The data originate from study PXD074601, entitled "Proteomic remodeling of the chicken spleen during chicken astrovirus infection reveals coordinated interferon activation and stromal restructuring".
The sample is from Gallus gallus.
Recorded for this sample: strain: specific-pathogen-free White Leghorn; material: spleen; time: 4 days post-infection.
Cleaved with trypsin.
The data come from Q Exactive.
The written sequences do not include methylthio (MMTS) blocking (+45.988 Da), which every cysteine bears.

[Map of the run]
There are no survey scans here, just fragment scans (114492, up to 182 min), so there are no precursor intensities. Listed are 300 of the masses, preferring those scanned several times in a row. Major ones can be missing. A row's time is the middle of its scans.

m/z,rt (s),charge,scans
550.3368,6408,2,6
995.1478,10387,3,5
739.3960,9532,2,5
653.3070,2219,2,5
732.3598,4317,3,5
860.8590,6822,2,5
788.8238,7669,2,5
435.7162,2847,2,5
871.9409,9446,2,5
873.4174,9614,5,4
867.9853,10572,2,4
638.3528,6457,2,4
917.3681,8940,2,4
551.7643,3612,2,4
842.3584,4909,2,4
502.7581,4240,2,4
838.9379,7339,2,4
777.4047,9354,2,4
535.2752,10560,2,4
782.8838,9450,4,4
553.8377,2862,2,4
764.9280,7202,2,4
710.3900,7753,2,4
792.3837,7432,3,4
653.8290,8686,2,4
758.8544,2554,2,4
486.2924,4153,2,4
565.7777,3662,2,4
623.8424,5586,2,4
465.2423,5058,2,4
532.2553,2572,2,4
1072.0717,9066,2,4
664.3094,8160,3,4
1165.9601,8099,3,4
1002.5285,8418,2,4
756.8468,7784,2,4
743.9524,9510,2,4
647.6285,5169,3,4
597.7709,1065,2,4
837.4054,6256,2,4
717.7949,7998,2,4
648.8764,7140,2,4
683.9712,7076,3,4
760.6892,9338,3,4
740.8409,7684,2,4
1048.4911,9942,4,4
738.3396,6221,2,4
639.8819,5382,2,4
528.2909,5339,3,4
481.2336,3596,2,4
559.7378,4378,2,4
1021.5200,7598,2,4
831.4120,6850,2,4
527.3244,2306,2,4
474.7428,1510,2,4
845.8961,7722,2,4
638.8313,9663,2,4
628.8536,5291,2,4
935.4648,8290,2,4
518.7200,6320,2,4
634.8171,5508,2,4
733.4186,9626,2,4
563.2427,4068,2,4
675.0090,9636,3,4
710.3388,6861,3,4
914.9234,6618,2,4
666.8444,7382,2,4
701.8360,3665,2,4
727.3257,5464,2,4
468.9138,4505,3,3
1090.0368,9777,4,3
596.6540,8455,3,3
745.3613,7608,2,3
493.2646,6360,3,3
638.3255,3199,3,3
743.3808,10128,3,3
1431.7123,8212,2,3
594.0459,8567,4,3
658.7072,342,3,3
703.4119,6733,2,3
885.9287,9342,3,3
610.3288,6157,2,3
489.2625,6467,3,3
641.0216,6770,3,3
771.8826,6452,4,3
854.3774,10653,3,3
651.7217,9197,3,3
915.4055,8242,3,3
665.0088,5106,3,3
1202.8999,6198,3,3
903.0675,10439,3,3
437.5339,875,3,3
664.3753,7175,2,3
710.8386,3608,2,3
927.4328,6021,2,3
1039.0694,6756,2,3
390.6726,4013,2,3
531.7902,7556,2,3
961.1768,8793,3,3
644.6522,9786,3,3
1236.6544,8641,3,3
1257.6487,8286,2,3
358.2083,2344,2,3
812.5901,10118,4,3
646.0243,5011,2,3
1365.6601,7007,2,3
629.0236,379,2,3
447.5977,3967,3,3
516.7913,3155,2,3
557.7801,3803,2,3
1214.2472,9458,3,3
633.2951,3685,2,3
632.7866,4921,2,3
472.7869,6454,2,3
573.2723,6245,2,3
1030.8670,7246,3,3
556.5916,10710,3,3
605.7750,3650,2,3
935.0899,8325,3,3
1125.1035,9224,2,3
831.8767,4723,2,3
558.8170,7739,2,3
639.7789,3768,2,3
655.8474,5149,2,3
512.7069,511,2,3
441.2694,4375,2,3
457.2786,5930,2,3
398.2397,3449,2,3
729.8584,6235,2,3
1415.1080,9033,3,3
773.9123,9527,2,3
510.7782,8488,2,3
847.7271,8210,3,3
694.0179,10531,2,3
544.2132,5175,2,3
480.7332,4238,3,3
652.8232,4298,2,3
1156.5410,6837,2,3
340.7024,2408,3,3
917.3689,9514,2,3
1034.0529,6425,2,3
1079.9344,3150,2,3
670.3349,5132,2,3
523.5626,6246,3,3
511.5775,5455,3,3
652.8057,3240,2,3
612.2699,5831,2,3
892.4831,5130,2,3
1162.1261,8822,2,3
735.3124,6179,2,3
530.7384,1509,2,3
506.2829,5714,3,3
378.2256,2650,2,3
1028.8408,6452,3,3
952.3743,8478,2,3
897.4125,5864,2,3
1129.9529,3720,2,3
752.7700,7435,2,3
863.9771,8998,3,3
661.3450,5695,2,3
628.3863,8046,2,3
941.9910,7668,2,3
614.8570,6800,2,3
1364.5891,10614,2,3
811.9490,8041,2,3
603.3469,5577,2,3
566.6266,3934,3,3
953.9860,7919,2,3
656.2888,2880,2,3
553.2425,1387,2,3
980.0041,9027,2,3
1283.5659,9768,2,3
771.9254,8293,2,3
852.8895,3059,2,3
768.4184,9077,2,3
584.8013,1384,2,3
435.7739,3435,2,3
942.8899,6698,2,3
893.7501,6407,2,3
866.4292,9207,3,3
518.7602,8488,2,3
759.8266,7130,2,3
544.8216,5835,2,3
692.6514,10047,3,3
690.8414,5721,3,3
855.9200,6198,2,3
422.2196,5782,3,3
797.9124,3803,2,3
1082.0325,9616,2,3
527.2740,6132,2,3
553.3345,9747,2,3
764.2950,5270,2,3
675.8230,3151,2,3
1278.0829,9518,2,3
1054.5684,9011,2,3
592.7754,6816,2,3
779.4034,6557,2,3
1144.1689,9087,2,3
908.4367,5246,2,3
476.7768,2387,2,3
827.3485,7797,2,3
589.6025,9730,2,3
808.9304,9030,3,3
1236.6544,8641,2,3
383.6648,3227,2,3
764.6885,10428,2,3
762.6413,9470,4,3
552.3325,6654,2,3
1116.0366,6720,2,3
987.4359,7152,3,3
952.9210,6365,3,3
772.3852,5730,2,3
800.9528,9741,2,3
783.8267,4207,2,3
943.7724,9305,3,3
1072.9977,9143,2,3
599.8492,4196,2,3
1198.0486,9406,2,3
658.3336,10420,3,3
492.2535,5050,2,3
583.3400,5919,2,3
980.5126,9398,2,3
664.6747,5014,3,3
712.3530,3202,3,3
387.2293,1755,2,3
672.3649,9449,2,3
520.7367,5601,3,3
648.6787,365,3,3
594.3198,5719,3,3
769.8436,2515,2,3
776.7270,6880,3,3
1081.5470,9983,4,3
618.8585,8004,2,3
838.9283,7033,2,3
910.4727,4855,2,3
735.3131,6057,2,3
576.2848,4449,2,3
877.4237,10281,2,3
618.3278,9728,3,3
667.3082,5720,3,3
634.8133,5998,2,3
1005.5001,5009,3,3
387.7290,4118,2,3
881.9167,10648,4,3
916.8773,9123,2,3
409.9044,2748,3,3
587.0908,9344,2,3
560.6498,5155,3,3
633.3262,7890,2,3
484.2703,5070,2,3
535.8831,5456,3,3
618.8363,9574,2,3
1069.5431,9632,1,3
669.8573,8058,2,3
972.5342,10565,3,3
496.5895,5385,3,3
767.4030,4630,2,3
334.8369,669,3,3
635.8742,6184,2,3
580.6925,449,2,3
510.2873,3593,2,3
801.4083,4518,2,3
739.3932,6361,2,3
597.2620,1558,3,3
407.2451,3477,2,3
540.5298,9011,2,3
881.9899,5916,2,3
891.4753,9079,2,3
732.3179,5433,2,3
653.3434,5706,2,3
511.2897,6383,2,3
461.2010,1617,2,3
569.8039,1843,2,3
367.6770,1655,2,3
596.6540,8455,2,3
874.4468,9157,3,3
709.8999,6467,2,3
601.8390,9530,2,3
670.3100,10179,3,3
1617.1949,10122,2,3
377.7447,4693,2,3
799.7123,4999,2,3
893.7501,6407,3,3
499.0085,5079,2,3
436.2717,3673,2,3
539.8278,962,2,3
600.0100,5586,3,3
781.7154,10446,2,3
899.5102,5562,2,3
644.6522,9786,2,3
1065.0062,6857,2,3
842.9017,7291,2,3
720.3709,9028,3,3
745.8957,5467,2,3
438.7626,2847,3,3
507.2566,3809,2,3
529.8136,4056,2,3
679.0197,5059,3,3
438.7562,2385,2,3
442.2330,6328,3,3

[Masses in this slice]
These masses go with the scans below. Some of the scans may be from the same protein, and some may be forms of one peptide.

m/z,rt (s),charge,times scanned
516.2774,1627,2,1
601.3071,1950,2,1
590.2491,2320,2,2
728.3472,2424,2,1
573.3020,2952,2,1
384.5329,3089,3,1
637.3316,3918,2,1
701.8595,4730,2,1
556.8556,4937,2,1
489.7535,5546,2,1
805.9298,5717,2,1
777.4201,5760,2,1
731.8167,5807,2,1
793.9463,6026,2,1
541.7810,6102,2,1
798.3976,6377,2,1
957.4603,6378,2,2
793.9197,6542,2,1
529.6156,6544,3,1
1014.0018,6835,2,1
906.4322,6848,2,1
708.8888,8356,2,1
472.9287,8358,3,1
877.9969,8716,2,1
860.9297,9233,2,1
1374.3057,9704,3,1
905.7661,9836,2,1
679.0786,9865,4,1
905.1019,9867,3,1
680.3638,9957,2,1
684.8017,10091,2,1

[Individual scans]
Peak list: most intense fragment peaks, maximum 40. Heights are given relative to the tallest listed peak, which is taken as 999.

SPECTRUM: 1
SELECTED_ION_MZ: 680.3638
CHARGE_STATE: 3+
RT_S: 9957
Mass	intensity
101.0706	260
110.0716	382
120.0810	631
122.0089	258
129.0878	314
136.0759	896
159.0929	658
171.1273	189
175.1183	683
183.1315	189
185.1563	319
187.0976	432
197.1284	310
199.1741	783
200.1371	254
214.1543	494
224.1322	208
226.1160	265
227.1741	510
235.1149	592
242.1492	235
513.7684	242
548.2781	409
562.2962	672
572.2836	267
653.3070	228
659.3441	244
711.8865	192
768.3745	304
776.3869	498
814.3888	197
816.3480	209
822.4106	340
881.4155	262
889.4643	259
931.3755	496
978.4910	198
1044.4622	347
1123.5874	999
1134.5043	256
Identified fragments: y(1) 175.1183, y(6) 548.2781, y(8) 776.3869, y(9) 889.4643, y(10)^2 513.7684, y(11) 1123.5874, y(11)^2 562.2962, y(14)^2 711.8865, b(2) 242.1492, a(1) 101.0706, a(2) 214.1543, immonium H 110.0716
Plausible peptides:
1. QLCIISVLPHILDTGASGR [90%]
From: Protein disulfide-isomerase A6 (PDIA6, A0A8V0XGH4)

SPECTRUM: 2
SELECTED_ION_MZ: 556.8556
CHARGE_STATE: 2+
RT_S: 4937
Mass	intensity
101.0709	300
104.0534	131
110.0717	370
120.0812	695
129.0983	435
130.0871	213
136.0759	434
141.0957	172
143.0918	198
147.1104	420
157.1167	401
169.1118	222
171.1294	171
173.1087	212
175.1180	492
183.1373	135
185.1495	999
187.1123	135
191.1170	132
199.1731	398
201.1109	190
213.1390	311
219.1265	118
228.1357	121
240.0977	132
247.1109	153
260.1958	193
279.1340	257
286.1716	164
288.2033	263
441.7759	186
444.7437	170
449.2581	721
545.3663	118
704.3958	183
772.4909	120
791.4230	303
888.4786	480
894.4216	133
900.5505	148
Identified fragments: y(1) 147.1104, y(2) 260.1958, y(5) 545.3663, y(7) 772.4909, y(8) 900.5505, y(1)-17 130.0871, y(8)-18^2 441.7759, immonium Q 101.0709
Plausible peptides:
1. IVQQVTAILK [90%]
From: Proton-coupled zinc antiporter SLC30A5 (SLC30A5, Q5ZLF4)

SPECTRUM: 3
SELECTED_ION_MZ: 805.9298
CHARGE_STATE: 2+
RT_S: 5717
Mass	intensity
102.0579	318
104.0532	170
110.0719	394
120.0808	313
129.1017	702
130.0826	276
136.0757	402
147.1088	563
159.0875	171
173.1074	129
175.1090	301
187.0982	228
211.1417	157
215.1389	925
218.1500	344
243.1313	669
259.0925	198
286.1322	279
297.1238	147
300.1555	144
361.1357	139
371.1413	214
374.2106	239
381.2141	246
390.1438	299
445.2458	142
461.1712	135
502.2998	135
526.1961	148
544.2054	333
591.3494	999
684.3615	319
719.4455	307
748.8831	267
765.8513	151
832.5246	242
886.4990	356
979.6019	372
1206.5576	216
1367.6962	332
Identified fragments: y(2) 218.1500, y(3) 381.2141, y(5) 591.3494, y(6) 719.4455, y(7) 832.5246, y(8) 979.6019, y(12)^2 684.3615, y(13)^2 748.8831, b(2) 243.1313, b(3) 300.1555, y(1)-18 129.1017, a(2) 215.1389, int. PL 211.1417, int. PLYA 445.2458, int. KPLY 502.2998, immonium F 120.0808, immonium Y 136.0757
Plausible peptides:
1. LEGDSEFLKPLYAK selected as M+1 [99%]
From: Sarcoglycan delta (SGCD, A0A8V0YKU9)

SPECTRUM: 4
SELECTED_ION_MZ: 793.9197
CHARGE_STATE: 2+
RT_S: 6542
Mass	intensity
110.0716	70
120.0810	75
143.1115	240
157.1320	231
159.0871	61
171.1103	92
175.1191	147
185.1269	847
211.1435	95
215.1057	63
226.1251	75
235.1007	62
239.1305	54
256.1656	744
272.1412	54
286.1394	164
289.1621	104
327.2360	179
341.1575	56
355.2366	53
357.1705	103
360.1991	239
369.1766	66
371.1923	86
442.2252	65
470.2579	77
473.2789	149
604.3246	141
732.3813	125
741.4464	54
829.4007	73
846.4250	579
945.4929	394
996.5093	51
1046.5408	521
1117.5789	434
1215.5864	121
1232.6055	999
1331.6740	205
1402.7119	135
Identified fragments: y(1) 175.1191, y(2) 289.1621, y(3) 360.1991, y(4) 473.2789, y(5) 604.3246, y(6) 732.3813, y(7) 846.4250, y(8) 945.4929, y(9) 1046.5408, y(10) 1117.5789, y(11) 1232.6055, y(12) 1331.6740, y(13) 1402.7119, b(2) 185.1269, b(3) 256.1656, b(4) 355.2366, b(5) 470.2579, y(7)-17 829.4007, y(11)-17 1215.5864, a(2) 157.1320, int. AVD 286.1394
Plausible peptides:
1. LAAVDATVNQMLANR [99%]
From: Protein disulfide-isomerase A6 (PDIA6, A0A8V0XGH4)

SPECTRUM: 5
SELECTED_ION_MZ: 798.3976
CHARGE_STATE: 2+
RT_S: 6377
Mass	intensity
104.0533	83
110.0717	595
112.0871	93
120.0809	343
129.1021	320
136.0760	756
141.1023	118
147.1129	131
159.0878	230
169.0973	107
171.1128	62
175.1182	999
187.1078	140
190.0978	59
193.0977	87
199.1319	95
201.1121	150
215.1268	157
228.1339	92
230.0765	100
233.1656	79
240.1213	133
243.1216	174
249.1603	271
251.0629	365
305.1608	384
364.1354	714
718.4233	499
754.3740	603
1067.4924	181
Identified fragments: no assignments
Plausible peptides: unknown

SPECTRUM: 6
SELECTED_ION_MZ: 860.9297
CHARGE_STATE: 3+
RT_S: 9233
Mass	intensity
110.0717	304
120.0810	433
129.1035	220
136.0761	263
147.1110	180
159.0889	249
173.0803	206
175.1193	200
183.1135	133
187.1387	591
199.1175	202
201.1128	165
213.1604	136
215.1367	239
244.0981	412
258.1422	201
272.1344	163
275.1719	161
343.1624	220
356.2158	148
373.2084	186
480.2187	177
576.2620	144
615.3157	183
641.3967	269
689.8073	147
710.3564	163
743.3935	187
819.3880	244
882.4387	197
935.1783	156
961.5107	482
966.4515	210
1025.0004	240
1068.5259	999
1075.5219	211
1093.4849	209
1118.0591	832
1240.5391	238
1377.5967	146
Identified fragments: no assignments
Plausible peptides: none found

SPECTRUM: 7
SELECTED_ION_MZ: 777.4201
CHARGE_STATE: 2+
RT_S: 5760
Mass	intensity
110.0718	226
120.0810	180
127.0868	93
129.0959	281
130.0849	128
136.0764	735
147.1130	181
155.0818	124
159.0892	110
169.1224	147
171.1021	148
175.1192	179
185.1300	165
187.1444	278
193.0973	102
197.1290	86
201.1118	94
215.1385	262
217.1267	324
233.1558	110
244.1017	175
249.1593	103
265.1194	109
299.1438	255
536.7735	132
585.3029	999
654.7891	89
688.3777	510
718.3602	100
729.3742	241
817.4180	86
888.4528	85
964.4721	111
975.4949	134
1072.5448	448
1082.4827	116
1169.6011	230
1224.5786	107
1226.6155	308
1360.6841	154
Identified fragments: y(1) 175.1192, y(6) 688.3777, y(7) 817.4180, y(8) 888.4528, y(9) 975.4949, y(10) 1072.5448, y(10)^2 536.7735, y(11) 1169.6011, y(11)^2 585.3029, y(12) 1226.6155, b(2) 215.1385, b(2)-18 197.1290, a(2) 187.1444, int. GP-28 127.0868, int. GP 155.0818, immonium F 120.0810
Plausible peptides:
1. TLLGPPSAEPPTFAR [99%]
From: DNA polymerase delta subunit 2 (POLD2, A0A8V0Z2P7)

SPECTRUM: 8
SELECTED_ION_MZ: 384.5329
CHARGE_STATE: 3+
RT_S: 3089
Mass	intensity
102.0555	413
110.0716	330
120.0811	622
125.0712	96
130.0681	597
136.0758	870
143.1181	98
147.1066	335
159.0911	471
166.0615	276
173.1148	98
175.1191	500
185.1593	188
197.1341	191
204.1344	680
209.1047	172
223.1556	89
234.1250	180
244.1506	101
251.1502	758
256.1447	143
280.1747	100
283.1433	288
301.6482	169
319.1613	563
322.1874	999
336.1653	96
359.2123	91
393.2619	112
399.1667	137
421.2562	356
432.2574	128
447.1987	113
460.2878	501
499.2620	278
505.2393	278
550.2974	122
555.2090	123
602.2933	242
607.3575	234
Identified fragments: y(2) 204.1344, y(3) 319.1613, y(4) 505.2393, y(5) 602.2933, y(5)^2 301.6482, b(2) 251.1502, b(3) 322.1874, b(4) 421.2562, b(5) 550.2974, a(2) 223.1556, a(4) 393.2619, int. HA 209.1047, int. PWD 399.1667, immonium E 102.0555, immonium H 110.0716, immonium W 159.0911
Plausible peptides:
1. IHAVEPWDGK [98%]
From: Protein disulfide-isomerase A6 (PDIA6, A0A8V0XGH4)

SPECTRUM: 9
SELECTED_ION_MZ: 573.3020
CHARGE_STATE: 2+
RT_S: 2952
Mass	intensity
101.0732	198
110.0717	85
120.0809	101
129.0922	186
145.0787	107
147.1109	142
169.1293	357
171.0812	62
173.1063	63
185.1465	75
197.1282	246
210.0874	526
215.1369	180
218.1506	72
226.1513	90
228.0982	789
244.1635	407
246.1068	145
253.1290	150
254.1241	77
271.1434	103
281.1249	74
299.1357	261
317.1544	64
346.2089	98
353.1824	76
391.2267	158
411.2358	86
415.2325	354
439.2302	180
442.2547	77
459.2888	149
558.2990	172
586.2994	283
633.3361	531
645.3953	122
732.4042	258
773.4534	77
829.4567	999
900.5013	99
Identified fragments: y(1) 147.1109, y(2) 244.1635, y(3) 391.2267, y(7) 633.3361, y(8) 732.4042, y(9) 829.4567, y(9)^2 415.2325, y(10) 900.5013, b(3) 246.1068, b(3)-18 228.0982, b(4)-18 299.1357, int. PV 197.1282, int. PVGGGA 439.2302, immonium F 120.0809
Plausible peptides:
1. GSTAPVGGGAFPK [99%]
From: Protein disulfide-isomerase A6 (PDIA6, A0A8V0XGH4)

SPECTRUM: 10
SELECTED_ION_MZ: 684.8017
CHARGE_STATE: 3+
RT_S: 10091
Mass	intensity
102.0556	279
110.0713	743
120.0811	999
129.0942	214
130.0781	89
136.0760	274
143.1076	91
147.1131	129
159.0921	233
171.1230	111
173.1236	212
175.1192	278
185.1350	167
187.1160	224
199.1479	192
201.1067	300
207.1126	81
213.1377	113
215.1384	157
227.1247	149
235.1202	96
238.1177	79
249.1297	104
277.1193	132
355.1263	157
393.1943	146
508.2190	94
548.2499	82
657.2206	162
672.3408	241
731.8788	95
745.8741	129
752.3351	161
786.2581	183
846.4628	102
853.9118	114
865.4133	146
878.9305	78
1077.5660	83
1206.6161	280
Identified fragments: no assignments
Plausible peptides: unassigned

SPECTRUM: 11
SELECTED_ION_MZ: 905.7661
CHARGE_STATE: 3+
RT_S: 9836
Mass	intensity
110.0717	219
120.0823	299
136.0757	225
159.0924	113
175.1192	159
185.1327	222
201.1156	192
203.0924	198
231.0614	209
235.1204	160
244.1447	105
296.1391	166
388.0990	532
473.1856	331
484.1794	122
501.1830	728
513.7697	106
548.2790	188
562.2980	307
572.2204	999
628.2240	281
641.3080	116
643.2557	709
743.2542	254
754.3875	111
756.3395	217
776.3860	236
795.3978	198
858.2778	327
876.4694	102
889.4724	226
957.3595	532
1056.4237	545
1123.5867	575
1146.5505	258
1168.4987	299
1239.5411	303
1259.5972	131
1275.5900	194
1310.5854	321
Identified fragments: y(1) 175.1192, y(6) 548.2790, y(8) 776.3860, y(9) 889.4724, y(10)^2 513.7697, y(11) 1123.5867, y(11)^2 562.2980, immonium H 110.0717
Plausible peptides:
1. TTCDAHQ[Deamidated]LCIISVLPHILDTGASGR selected as M+1 [50%]
2. TTCDAHQLCIISVLPHILDTGASGR selected as M+2 [40%]
A deamidated peptide is hard to tell from a heavier isotope of the unmodified one.
From: Protein disulfide-isomerase A6 (PDIA6, A0A8V0XGH4)

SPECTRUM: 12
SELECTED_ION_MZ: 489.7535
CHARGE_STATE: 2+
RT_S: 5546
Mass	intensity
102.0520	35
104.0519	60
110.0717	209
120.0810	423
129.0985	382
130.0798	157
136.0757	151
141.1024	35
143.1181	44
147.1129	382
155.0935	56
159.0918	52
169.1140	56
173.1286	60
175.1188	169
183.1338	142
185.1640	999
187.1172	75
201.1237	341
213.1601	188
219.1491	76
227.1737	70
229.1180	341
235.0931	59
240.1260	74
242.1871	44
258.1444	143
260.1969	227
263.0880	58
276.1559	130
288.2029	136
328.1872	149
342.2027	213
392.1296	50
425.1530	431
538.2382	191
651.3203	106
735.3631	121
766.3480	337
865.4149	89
Identified fragments: y(1) 147.1129, y(2) 276.1559, y(3) 425.1530, y(4) 538.2382, y(5) 651.3203, y(6) 766.3480, y(7) 865.4149, b(2) 213.1601, b(3) 328.1872, y(2)-18 258.1444, a(2) 185.1640, int. DI-28 201.1237, int. II 227.1737, int. DI 229.1180, int. IC-28 235.0931, int. IC 263.0880, int. DII 342.2027, int. ICE 392.1296
Plausible peptides:
1. LVDIICEK [99%]
From: Ras-related protein Rab-3 (RAB3B, A0A8V1A6D7)

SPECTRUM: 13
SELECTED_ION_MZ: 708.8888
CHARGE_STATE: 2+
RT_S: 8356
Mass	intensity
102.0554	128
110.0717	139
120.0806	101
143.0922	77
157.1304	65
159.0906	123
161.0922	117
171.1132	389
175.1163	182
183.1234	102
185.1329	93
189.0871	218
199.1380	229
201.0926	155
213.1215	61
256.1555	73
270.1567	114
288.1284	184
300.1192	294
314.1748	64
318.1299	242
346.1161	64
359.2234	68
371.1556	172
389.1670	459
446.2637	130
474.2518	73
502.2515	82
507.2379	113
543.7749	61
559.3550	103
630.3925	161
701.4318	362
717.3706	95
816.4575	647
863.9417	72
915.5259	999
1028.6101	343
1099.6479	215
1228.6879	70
Identified fragments: y(1) 175.1163, y(5) 559.3550, y(6) 630.3925, y(7) 701.4318, y(8) 816.4575, y(9) 915.5259, y(10) 1028.6101, y(11) 1099.6479, y(12) 1228.6879, b(2) 189.0871, b(3) 318.1299, b(4) 389.1670, b(5) 502.2515, b(3)-18 300.1192, b(4)-18 371.1556, a(2) 161.0922, immonium E 102.0554
Plausible peptides:
1. TSEAIVDAALSALR [99%]
From: Protein disulfide-isomerase A6 (PDIA6, A0A8V0XGH4)

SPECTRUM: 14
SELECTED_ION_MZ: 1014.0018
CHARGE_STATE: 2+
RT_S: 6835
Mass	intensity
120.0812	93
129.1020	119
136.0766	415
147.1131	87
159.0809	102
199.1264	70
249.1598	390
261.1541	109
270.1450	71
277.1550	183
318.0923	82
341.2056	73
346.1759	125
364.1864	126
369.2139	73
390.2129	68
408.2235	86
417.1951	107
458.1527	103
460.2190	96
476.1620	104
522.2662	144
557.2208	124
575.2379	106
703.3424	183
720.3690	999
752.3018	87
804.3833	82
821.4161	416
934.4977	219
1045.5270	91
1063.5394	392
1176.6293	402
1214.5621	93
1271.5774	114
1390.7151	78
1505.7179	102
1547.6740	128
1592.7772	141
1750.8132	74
Identified fragments: y(1) 147.1131, y(2) 261.1541, y(3) 408.2235, y(6) 720.3690, y(7) 821.4161, y(8) 934.4977, y(9) 1063.5394, y(10) 1176.6293, y(12) 1390.7151, y(14) 1592.7772, b(2) 277.1550, b(3) 364.1864, b(7) 752.3018, b(14) 1505.7179, y(1)-18 129.1020, y(3)-18 390.2129, y(6)-17 703.3424, y(7)-17 804.3833, y(9)-18 1045.5270, b(3)-18 346.1759, a(2) 249.1598, int. SDD 318.0923, int. PTNF 460.2190, immonium F 120.0812, immonium Y 136.0766
Plausible peptides:
1. LYSASDDVIELTPTNFNK [99%]
From: Protein disulfide-isomerase A6 (PDIA6, A0A8V0XGH4)

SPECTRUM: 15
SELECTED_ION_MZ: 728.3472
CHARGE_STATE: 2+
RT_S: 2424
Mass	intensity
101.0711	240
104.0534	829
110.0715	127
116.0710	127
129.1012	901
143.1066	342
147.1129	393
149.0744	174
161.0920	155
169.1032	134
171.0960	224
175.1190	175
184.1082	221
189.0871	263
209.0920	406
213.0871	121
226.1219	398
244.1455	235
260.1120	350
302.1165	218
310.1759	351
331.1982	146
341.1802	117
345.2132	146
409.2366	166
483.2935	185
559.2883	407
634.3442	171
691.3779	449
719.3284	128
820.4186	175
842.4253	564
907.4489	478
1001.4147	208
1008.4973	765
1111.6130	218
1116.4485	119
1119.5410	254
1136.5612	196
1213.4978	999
Identified fragments: y(1) 147.1129, y(2) 310.1759, y(6) 691.3779, y(7) 820.4186, y(8) 907.4489, y(9) 1008.4973, y(10) 1136.5612, b(2) 189.0871, y(1)-18 129.1012, y(10)-17 1119.5410, b(3)-18 302.1165, a(2) 161.0920, precursor-18^2 719.3284, immonium Q 101.0711, immonium M 104.0534
Plausible peptides:
1. STMQTSEGPQVYK [90%]
From: Sarcoglycan delta (SGCD, A0A8V0YKU9)

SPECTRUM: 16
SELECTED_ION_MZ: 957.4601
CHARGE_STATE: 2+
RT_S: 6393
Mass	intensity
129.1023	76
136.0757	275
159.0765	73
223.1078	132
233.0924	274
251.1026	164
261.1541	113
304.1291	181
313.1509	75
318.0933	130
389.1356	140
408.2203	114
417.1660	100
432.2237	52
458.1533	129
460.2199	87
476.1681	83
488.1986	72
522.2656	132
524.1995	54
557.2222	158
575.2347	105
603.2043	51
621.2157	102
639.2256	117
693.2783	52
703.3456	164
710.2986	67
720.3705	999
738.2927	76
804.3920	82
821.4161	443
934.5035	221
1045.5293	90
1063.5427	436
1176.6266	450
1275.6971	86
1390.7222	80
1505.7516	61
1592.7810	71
Compared with scan 14, this peptide measures about 113.08 Da lighter. Shared peaks include scan 14's y(3), y(6), y(7), y(8), y(9), y(10), y(12) and y(14). Shifted by that mass: scan 14's b(3) to 251.1026 (b(2) here), b(7) to 639.2256 (b(6) here).
Identified fragments: y(2) 261.1541, y(3) 408.2203, y(4) 522.2656, y(6) 720.3705, y(7) 821.4161, y(8) 934.5035, y(9) 1063.5427, y(10) 1176.6266, y(11) 1275.6971, y(12) 1390.7222, y(13) 1505.7516, y(14) 1592.7810, b(2) 251.1026, b(5) 524.1995, b(6) 639.2256, b(7) 738.2927, y(1)-18 129.1023, y(6)-17 703.3456, y(7)-17 804.3920, y(9)-18 1045.5293, b(2)-18 233.0924, b(3)-18 304.1291, b(6)-18 621.2157, a(2) 223.1078, a(7) 710.2986, int. SA 159.0765, int. PTN 313.1509, int. SDD 318.0933, int. PTNF 460.2199, immonium Y 136.0757
Plausible peptides:
1. YSASDDVIELTPTNFNK [99%]
From: Protein disulfide-isomerase A6 (PDIA6, A0A8V0XGH4)

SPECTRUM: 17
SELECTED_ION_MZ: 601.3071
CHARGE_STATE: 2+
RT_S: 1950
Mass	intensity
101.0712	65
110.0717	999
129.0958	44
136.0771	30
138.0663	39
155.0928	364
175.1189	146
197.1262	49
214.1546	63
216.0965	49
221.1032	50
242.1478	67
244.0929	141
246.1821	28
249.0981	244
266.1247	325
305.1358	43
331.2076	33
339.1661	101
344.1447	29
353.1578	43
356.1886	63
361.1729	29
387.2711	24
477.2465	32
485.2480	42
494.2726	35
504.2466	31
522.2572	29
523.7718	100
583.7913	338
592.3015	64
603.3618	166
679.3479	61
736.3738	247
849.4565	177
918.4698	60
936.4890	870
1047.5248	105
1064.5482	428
Identified fragments: y(1) 175.1189, y(3) 331.2076, y(4) 494.2726, y(6) 679.3479, y(7) 736.3738, y(8) 849.4565, y(9) 936.4890, y(10) 1064.5482, b(2) 266.1247, b(3) 353.1578, y(4)-17 477.2465, y(10)-17 1047.5248, y(10)-18^2 523.7718, b(2)-17 249.0981, precursor-18^2 592.3015, int. QS 216.0965, immonium Q 101.0712, immonium H 110.0717, immonium Y 136.0771
Plausible peptides:
1. HQSLGGQYGVR [99%]
From: Protein disulfide-isomerase A6 (PDIA6, A0A8V0XGH4)

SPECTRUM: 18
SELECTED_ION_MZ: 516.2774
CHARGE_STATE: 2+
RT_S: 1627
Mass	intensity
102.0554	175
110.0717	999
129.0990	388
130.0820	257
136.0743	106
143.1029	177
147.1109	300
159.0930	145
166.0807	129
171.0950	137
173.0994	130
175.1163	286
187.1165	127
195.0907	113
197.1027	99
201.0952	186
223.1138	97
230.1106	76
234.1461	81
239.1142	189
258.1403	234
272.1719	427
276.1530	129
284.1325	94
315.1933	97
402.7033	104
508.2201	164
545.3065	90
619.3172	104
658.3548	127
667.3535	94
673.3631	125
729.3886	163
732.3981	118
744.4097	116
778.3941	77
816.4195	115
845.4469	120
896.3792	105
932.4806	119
Identified fragments: y(1) 175.1163, y(4) 545.3065, y(5) 673.3631, y(6) 744.4097, y(7) 845.4469, y(8) 932.4806, b(7) 729.3886, immonium E 102.0554
Plausible peptides:
1. VSTAQEIQR [90%]
From: tRNA (cytidine(32)/guanosine(34)-2'-O)-methyltransferase (FTSJ1, A0A8V0X797)

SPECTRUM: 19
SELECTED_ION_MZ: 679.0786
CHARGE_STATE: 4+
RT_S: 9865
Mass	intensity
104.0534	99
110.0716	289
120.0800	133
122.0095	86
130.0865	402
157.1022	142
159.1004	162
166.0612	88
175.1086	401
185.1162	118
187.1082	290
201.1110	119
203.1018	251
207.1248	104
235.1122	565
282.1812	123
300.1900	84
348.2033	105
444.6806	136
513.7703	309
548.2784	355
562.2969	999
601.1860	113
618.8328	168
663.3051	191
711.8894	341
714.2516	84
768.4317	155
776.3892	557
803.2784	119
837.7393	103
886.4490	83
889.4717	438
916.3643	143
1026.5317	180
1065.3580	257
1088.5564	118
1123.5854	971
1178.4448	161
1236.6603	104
Compared with scan 1, this peptide measures about 674.22 Da heavier. Shared peaks include that scan's y(6), y(8), y(9), y(10)^2, y(11), y(11)^2 and y(14)^2. Moved by the same mass: scan 1's b(2) to 916.3643 (b(8) here).
Identified fragments: y(6) 548.2784, y(7) 663.3051, y(8) 776.3892, y(9) 889.4717, y(10) 1026.5317, y(10)^2 513.7703, y(11) 1123.5854, y(11)^2 562.2969, y(12) 1236.6603, y(12)^2 618.8328, y(14)^2 711.8894, y(15)^2 768.4317, y(23)^3 837.7393, b(2) 203.1018, b(7) 803.2784, b(8) 916.3643, b(9) 1065.3580, b(10) 1178.4448, a(2) 175.1086, int. SV 187.1082, int. ISV-18 282.1812, int. ISV 300.1900, int. LPH 348.2033, immonium H 110.0716
Plausible peptides:
1. TTCDAHQLCIISVLPHILDTGASGR [99%]
From: Protein disulfide-isomerase A6 (PDIA6, A0A8V0XGH4)

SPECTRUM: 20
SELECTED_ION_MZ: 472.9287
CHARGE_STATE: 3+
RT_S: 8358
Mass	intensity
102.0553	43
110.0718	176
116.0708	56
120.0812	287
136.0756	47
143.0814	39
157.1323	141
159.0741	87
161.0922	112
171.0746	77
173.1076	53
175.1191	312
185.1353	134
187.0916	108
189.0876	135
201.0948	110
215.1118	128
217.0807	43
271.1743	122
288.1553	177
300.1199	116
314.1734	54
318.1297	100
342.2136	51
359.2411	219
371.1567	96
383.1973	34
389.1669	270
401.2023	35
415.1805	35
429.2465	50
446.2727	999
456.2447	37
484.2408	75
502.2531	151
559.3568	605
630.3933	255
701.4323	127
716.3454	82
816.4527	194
The same neutral mass as scan 13, at another charge and at about the same time. The peaks in common include scan 13's b(3), b(4), b(5), y(1), y(5), y(6), y(7) and y(8).
Identified fragments: y(1) 175.1191, y(3) 359.2411, y(4) 446.2727, y(5) 559.3568, y(6) 630.3933, y(7) 701.4323, y(8) 816.4527, b(2) 189.0876, b(3) 318.1297, b(4) 389.1669, b(5) 502.2531, b(7) 716.3454, y(2)-17 271.1743, y(3)-17 342.2136, y(4)-17 429.2465, b(2)-18 171.0746, b(3)-18 300.1199, b(4)-18 371.1567, b(5)-18 484.2408, a(2) 161.0922, int. AA 143.0814, int. SE 217.0807, int. EAI 314.1734, int. SEAI 401.2023, immonium E 102.0553
Plausible peptides:
1. TSEAIVDAALSALR [99%]
From: Protein disulfide-isomerase A6 (PDIA6, A0A8V0XGH4)

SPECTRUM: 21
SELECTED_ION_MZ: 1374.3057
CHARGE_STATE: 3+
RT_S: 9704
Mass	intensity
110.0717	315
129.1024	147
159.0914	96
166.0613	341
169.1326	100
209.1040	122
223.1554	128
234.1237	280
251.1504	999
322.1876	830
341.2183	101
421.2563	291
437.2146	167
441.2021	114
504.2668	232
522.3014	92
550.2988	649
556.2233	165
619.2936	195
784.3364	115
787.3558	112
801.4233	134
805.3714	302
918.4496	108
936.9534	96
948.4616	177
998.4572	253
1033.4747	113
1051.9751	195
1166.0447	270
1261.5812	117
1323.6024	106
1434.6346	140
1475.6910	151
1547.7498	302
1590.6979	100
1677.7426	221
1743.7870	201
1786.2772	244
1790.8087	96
Compared with scan 8, the neutral mass is about 2969.32 Da heavier. The peaks in common include scan 8's b(2), b(3), b(4) and b(5). Shifted by that mass, divided by the ion's charge: that scan's y(5)^2 to 1786.2772 (y(31)^2 here).
Identified fragments: y(4) 504.2668, y(5) 619.2936, y(6) 805.3714, y(7) 918.4496, y(8) 1033.4747, y(10) 1261.5812, y(12) 1475.6910, y(13) 1590.6979, y(14) 1677.7426, y(15) 1790.8087, y(31)^2 1786.2772, b(2) 251.1504, b(3) 322.1876, b(4) 421.2563, b(5) 550.2988, b(8) 948.4616, b(14) 1547.7498, b(17)^2 936.9534, b(19)^2 1051.9751, b(21)^2 1166.0447, b(24)^2 1323.6024, y(6)-18 787.3558, a(2) 223.1554, a(5) 522.3014, int. HA 209.1040, int. HAVE 437.2146, int. PVEDD 556.2233, immonium H 110.0717, immonium W 159.0914
Plausible peptides:
1. IHAVEPWDGKDGELPVEDDIDLSDVDLDDIWDKDEL [99%]
From: Protein disulfide-isomerase A6 (PDIA6, A0A8V0XGH4)

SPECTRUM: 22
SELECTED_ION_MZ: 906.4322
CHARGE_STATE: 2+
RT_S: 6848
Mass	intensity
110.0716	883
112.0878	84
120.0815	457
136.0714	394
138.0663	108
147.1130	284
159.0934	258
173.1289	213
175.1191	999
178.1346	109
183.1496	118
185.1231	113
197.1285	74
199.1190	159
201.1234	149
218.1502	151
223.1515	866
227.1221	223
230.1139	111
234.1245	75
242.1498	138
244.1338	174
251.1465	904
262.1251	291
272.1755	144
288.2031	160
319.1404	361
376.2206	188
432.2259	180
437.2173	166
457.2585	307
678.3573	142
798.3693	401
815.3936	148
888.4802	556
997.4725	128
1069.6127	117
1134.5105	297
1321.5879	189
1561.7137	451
Identified fragments: y(1) 147.1130, y(2) 218.1502, y(4) 376.2206, y(7) 815.3936, y(10) 1134.5105, y(14) 1561.7137, b(4) 437.2173, b(6) 678.3573, b(9) 997.4725, y(2)-17 201.1234, y(7)-17 798.3693, int. ASA 230.1139, int. QL 242.1498, immonium H 110.0716, immonium F 120.0815
Plausible peptides:
1. HLADQLGFDYFEASAK [90%]
From: Ras-related protein Rab-3 (RAB3B, A0A8V1A6D7)

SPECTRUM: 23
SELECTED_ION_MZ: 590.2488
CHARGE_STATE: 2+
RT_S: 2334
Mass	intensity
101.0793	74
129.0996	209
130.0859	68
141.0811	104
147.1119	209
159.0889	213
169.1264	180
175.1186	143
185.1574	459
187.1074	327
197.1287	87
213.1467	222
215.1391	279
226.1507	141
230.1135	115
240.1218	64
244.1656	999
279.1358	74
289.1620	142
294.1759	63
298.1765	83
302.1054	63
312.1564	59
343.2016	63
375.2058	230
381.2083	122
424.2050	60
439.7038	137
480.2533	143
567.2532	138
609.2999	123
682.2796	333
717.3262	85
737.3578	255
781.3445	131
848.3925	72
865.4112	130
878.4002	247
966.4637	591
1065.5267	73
Identified fragments: y(1) 175.1186, y(3) 289.1620, y(5) 567.2532, y(6) 682.2796, y(7) 781.3445, y(8) 878.4002, y(8)^2 439.7038
Plausible peptides:
1. GEDPVDYDGGR [99%]
From: Protein disulfide-isomerase A6 (PDIA6, A0A8V0XGH4)

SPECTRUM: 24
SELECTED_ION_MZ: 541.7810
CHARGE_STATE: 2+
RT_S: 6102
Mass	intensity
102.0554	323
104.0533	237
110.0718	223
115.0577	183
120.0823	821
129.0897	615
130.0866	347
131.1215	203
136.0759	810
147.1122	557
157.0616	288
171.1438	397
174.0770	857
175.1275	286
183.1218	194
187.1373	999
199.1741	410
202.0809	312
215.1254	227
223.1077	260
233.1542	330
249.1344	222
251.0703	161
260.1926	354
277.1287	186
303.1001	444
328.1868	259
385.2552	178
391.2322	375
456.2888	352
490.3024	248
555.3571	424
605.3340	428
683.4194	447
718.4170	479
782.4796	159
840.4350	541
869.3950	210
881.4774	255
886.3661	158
Identified fragments: y(1) 147.1122, y(2) 260.1926, y(3) 391.2322, y(4) 490.3024, y(5) 605.3340, y(6) 718.4170, y(7) 881.4774, b(2) 202.0809, y(1)-17 130.0866, int. LDV 328.1868, immonium M 104.0533, immonium Y 136.0759
Plausible peptides:
1. NSYLDVMLK [99%]
From: Protein disulfide-isomerase A6 (PDIA6, A0A8V0XGH4)

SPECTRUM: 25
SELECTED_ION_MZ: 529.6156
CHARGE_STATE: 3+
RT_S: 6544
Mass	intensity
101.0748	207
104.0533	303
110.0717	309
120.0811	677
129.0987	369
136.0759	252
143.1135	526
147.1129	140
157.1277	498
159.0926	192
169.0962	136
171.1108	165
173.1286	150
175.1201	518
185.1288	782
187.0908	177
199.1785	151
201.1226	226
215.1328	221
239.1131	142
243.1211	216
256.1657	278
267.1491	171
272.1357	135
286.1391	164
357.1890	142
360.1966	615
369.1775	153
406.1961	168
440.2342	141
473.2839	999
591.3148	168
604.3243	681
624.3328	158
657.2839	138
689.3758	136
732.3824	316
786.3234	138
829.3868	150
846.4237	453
The same neutral mass as scan 4, in a different charge state and at about the same time. Shared peaks include that scan's b(2), b(3), y(1), y(3), y(4), y(5), y(6) and y(7).
Identified fragments: y(1) 175.1201, y(3) 360.1966, y(4) 473.2839, y(5) 604.3243, y(6) 732.3824, y(7) 846.4237, b(2) 185.1288, b(3) 256.1657, y(2)-17 272.1357, b(7)-18 624.3328, int. TV-28 173.1286, int. TV 201.1226, int. AVD 286.1391, immonium M 104.0533
Plausible peptides:
1. LAAVDATVNQMLANR [99%]
From: Protein disulfide-isomerase A6 (PDIA6, A0A8V0XGH4)

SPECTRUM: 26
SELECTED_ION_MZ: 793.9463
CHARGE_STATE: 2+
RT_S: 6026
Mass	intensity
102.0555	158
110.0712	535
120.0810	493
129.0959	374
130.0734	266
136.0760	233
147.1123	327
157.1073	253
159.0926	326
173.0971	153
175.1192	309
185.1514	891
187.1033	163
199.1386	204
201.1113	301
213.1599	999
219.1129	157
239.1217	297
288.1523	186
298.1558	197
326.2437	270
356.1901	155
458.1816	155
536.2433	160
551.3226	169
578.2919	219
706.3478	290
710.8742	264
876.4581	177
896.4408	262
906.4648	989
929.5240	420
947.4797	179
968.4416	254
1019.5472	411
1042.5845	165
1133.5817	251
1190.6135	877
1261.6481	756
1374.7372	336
Identified fragments: y(1) 175.1192, y(5) 578.2919, y(6) 706.3478, y(8) 906.4648, y(9) 1019.5472, y(10) 1133.5817, y(11) 1190.6135, y(12) 1261.6481, y(13) 1374.7372, b(2) 213.1599, b(3) 326.2437, y(1)-18 157.1073, b(6)-17 551.3226, int. LAGN 356.1901
Plausible peptides:
1. VLLAGNLLSQSTQSR [99%]
From: DNA polymerase delta subunit 2 (POLD2, A0A8V0Z2P7)

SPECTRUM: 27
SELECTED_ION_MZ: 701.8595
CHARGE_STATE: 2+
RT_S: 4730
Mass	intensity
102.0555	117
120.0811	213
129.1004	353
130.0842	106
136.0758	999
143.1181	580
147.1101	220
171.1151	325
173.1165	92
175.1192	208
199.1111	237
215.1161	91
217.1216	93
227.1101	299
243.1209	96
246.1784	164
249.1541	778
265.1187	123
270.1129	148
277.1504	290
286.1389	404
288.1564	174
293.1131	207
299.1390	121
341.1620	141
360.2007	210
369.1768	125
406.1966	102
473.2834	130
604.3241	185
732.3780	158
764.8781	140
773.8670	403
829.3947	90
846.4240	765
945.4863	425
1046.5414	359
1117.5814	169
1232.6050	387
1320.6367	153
Relative to scan 4, the neutral mass is about 184.12 Da lighter. Shared peaks include scan 4's y(4), y(5), y(6), y(7), y(8), y(9), y(10) and y(11). Moved by the same mass: that scan's b(4) to 171.1151 (b(2) here), b(5) to 286.1389 (b(3) here).
Identified fragments: y(1) 175.1192, y(3) 360.2007, y(4) 473.2834, y(5) 604.3241, y(6) 732.3780, y(7) 846.4240, y(8) 945.4863, y(9) 1046.5414, y(10) 1117.5814, y(11) 1232.6050, b(2) 171.1151, b(3) 286.1389, y(7)-17 829.3947, a(2) 143.1181
Plausible peptides:
1. AVDATVNQMLANR [99%]
From: Protein disulfide-isomerase A6 (PDIA6, A0A8V0XGH4)

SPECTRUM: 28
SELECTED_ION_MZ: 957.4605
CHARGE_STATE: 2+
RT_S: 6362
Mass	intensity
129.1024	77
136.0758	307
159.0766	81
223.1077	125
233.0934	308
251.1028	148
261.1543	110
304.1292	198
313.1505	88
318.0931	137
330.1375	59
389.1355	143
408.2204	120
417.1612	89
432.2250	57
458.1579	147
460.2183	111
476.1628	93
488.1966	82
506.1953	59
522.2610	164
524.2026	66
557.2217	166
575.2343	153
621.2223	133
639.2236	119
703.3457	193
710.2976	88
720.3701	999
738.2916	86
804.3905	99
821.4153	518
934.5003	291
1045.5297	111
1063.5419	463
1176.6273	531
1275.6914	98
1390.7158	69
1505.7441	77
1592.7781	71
The same precursor as scan 16. The peaks in common include scan 16's y(7), y(8), y(9), y(10), y(11), y(12), y(13) and y(14).
Identified fragments: y(2) 261.1543, y(3) 408.2204, y(4) 522.2610, y(6) 720.3701, y(7) 821.4153, y(8) 934.5003, y(9) 1063.5419, y(10) 1176.6273, y(11) 1275.6914, y(12) 1390.7158, y(13) 1505.7441, y(14) 1592.7781, b(2) 251.1028, b(5) 524.2026, b(6) 639.2236, b(7) 738.2916, y(1)-18 129.1024, y(6)-17 703.3457, y(7)-17 804.3905, y(9)-18 1045.5297, b(2)-18 233.0934, b(3)-18 304.1292, b(5)-18 506.1953, b(6)-18 621.2223, a(2) 223.1077, a(7) 710.2976, int. SA 159.0766, int. PTN 313.1505, int. SDD 318.0931, int. SDDV 417.1612, int. PTNF 460.2183, immonium Y 136.0758
Plausible peptides:
1. YSASDDVIELTPTNFNK [99%]
From: Protein disulfide-isomerase A6 (PDIA6, A0A8V0XGH4)

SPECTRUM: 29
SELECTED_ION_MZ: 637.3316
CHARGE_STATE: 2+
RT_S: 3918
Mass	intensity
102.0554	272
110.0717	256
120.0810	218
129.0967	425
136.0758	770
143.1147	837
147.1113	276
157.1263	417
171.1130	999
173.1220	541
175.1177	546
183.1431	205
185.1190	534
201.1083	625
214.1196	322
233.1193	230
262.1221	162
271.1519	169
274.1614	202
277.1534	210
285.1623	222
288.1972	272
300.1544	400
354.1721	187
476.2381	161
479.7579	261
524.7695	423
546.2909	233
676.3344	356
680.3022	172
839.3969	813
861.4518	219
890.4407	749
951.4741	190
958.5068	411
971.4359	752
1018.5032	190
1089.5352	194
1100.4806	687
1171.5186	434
Identified fragments: y(1) 175.1177, y(6) 680.3022, y(8) 890.4407, y(10) 1018.5032, y(11) 1089.5352, immonium E 102.0554
Plausible peptides:
1. ALAGAPIEMGSTR [90%]
From: CD300 molecule like family member g (CD300LG, R4GFS8)

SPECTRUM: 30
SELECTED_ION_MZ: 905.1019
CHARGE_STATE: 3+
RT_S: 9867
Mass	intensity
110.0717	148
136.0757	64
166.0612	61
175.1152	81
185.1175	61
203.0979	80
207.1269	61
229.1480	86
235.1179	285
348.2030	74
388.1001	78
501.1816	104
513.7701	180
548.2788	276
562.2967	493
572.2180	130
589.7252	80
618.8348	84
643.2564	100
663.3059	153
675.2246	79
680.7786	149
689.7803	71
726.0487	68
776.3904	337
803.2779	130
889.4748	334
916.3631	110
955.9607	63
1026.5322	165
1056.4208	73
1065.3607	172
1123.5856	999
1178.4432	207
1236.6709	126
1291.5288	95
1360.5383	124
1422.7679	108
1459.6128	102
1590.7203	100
The same neutral mass as scan 19, at another charge and at about the same time. Recurring here: scan 19's y(8), y(9), y(10), y(10)^2, y(11), y(11)^2, y(12) and y(12)^2.
Identified fragments: y(6) 548.2788, y(7) 663.3059, y(8) 776.3904, y(9) 889.4748, y(10) 1026.5322, y(10)^2 513.7701, y(11) 1123.5856, y(11)^2 562.2967, y(12) 1236.6709, y(12)^2 618.8348, y(14) 1422.7679, b(6) 675.2246, b(7) 803.2779, b(8) 916.3631, b(9) 1065.3607, b(10) 1178.4432, b(10)^2 589.7252, b(11) 1291.5288, b(12)^2 689.7803, b(14) 1590.7203, b(12)-18^2 680.7786, b(13)-18 1459.6128, int. PH 235.1179, int. LPH 348.2030, immonium H 110.0717
Plausible peptides:
1. TTCDAHQLCIISVLPHILDTGASGR [99%]
From: Protein disulfide-isomerase A6 (PDIA6, A0A8V0XGH4)

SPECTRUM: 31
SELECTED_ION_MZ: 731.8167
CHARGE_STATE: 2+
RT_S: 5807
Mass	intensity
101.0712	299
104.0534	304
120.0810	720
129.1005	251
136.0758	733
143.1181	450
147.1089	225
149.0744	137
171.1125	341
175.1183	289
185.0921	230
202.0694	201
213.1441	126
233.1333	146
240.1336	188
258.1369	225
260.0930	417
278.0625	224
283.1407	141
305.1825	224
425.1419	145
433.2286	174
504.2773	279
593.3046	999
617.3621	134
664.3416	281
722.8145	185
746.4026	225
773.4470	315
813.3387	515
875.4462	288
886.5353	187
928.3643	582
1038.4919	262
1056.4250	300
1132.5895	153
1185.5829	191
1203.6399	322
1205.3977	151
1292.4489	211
Identified fragments: y(3) 305.1825, y(5) 504.2773, y(6) 617.3621, y(7) 746.4026, y(8) 875.4462, y(10) 1185.5829, b(2) 278.0625, y(1)-18 129.1005, a(1) 101.0712, precursor-18^2 722.8145, immonium F 120.0810, immonium Y 136.0758
Plausible peptides:
1. QCFYEEIAQGTK [90%]
From: GOLD domain-containing protein (RCJMB04_11m5, Q5ZKC7)
Probable second peptide in the scan: GLSCQDCAPGYTR, charge 2, m/z 731.78; its peaks: b(2) 171.1125, y(1) 175.1183, y(5) 593.3046, y(6) 664.3416, y(7) 813.3387, y(8) 928.3643, y(9) 1056.4250, y(11) 1292.4489

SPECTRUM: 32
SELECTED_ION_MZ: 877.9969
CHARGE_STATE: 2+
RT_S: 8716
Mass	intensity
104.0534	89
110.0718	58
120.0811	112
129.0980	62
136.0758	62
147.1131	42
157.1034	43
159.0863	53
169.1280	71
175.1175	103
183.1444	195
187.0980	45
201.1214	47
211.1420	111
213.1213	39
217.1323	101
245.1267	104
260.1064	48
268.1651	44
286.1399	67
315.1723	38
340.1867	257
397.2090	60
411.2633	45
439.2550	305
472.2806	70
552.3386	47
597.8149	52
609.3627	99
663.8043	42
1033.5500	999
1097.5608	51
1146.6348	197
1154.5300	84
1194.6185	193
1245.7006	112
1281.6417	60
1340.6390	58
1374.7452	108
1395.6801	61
Identified fragments: y(1) 175.1175, y(9) 1033.5500, y(10) 1146.6348, y(11) 1245.7006, y(12) 1374.7452, b(3) 268.1651, b(6) 609.3627, int. VT 201.1214, int. IP 211.1420, int. PIE 340.1867, int. PIEV 439.2550, int. PIEVI 552.3386, immonium M 104.0534, immonium Y 136.0758
Plausible peptides:
1. GIPIEVIPMAYVPVTR [90%]
From: Ribose-5-phosphate isomerase (RPIA, A0A8V0YXX3)

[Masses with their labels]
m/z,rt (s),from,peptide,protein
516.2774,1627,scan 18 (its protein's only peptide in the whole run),VSTAQEIQR,FTSJ1 (rests on one peptide)
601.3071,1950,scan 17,HQSLGGQYGVR,PDIA6
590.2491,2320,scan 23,GEDPVDYDGGR,PDIA6
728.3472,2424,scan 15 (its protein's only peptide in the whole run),STMQTSEGPQVYK,SGCD (rests on one peptide)
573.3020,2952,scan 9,GSTAPVGGGAFPK,PDIA6
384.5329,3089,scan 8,IHAVEPWDGK,PDIA6
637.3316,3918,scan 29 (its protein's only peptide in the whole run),ALAGAPIEMGSTR,CD300LG (rests on one peptide)
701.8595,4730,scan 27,AVDATVNQMLANR,PDIA6
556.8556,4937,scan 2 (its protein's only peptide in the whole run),IVQQVTAILK,SLC30A5 (rests on one peptide)
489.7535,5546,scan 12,LVDIICEK,RAB3B
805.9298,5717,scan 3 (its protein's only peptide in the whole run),LEGDSEFLKPLYAK selected as M+1,SGCD (rests on one peptide)
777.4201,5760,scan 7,TLLGPPSAEPPTFAR,POLD2
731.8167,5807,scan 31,QCFYEEIAQGTK,GOLD domain-containing protein (Q5ZKC7)
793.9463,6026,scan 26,VLLAGNLLSQSTQSR,POLD2
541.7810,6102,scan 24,NSYLDVMLK,PDIA6
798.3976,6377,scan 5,unlabelled,-
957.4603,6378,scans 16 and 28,YSASDDVIELTPTNFNK,PDIA6
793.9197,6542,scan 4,LAAVDATVNQMLANR,PDIA6
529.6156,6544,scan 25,LAAVDATVNQMLANR,PDIA6
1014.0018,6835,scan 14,LYSASDDVIELTPTNFNK,PDIA6
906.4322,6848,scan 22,HLADQLGFDYFEASAK,RAB3B
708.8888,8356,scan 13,TSEAIVDAALSALR,PDIA6
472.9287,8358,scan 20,TSEAIVDAALSALR,PDIA6
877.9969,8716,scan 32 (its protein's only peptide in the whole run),GIPIEVIPMAYVPVTR,RPIA (rests on one peptide)
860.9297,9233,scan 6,unlabelled,-
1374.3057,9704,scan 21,IHAVEPWDGKDGELPVEDDIDLSDVDLDDIWDKDEL,PDIA6
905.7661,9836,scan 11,TTCDAHQ[Deamidated]LCIISVLPHILDTGASGR selected as M+1 (uncertain),PDIA6
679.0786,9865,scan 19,TTCDAHQLCIISVLPHILDTGASGR,PDIA6
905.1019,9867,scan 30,TTCDAHQLCIISVLPHILDTGASGR,PDIA6
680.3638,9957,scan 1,QLCIISVLPHILDTGASGR,PDIA6
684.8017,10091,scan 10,unlabelled,-

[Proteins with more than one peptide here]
- Scans 1, 4, 8, 9, 11, 13, 14, 16, 17, 19, 20, 21, 23, 24, 25, 27, 28 and 30: 13 peptides of Protein disulfide-isomerase A6 (PDIA6, A0A8V0XGH4). These scans cover residues 25-42, 91-101, 124-137, 223-237, 252-262, 295-328 and 399-447 of its 447 residues.
- Scans 3 and 15: 2 peptides of Sarcoglycan delta (SGCD, A0A8V0YKU9). These scans cover residues 55-67 and 122-135 of its 333 residues.
- Scans 7 and 26: 2 peptides of DNA polymerase delta subunit 2 (POLD2, A0A8V0Z2P7). These scans cover residues 72-86 and 300-314 of its 526 residues.
- Scans 12 and 22: 2 peptides of Ras-related protein Rab-3 (RAB3B, A0A8V1A6D7). These scans cover residues 180-195 and 207-214 of its 247 residues.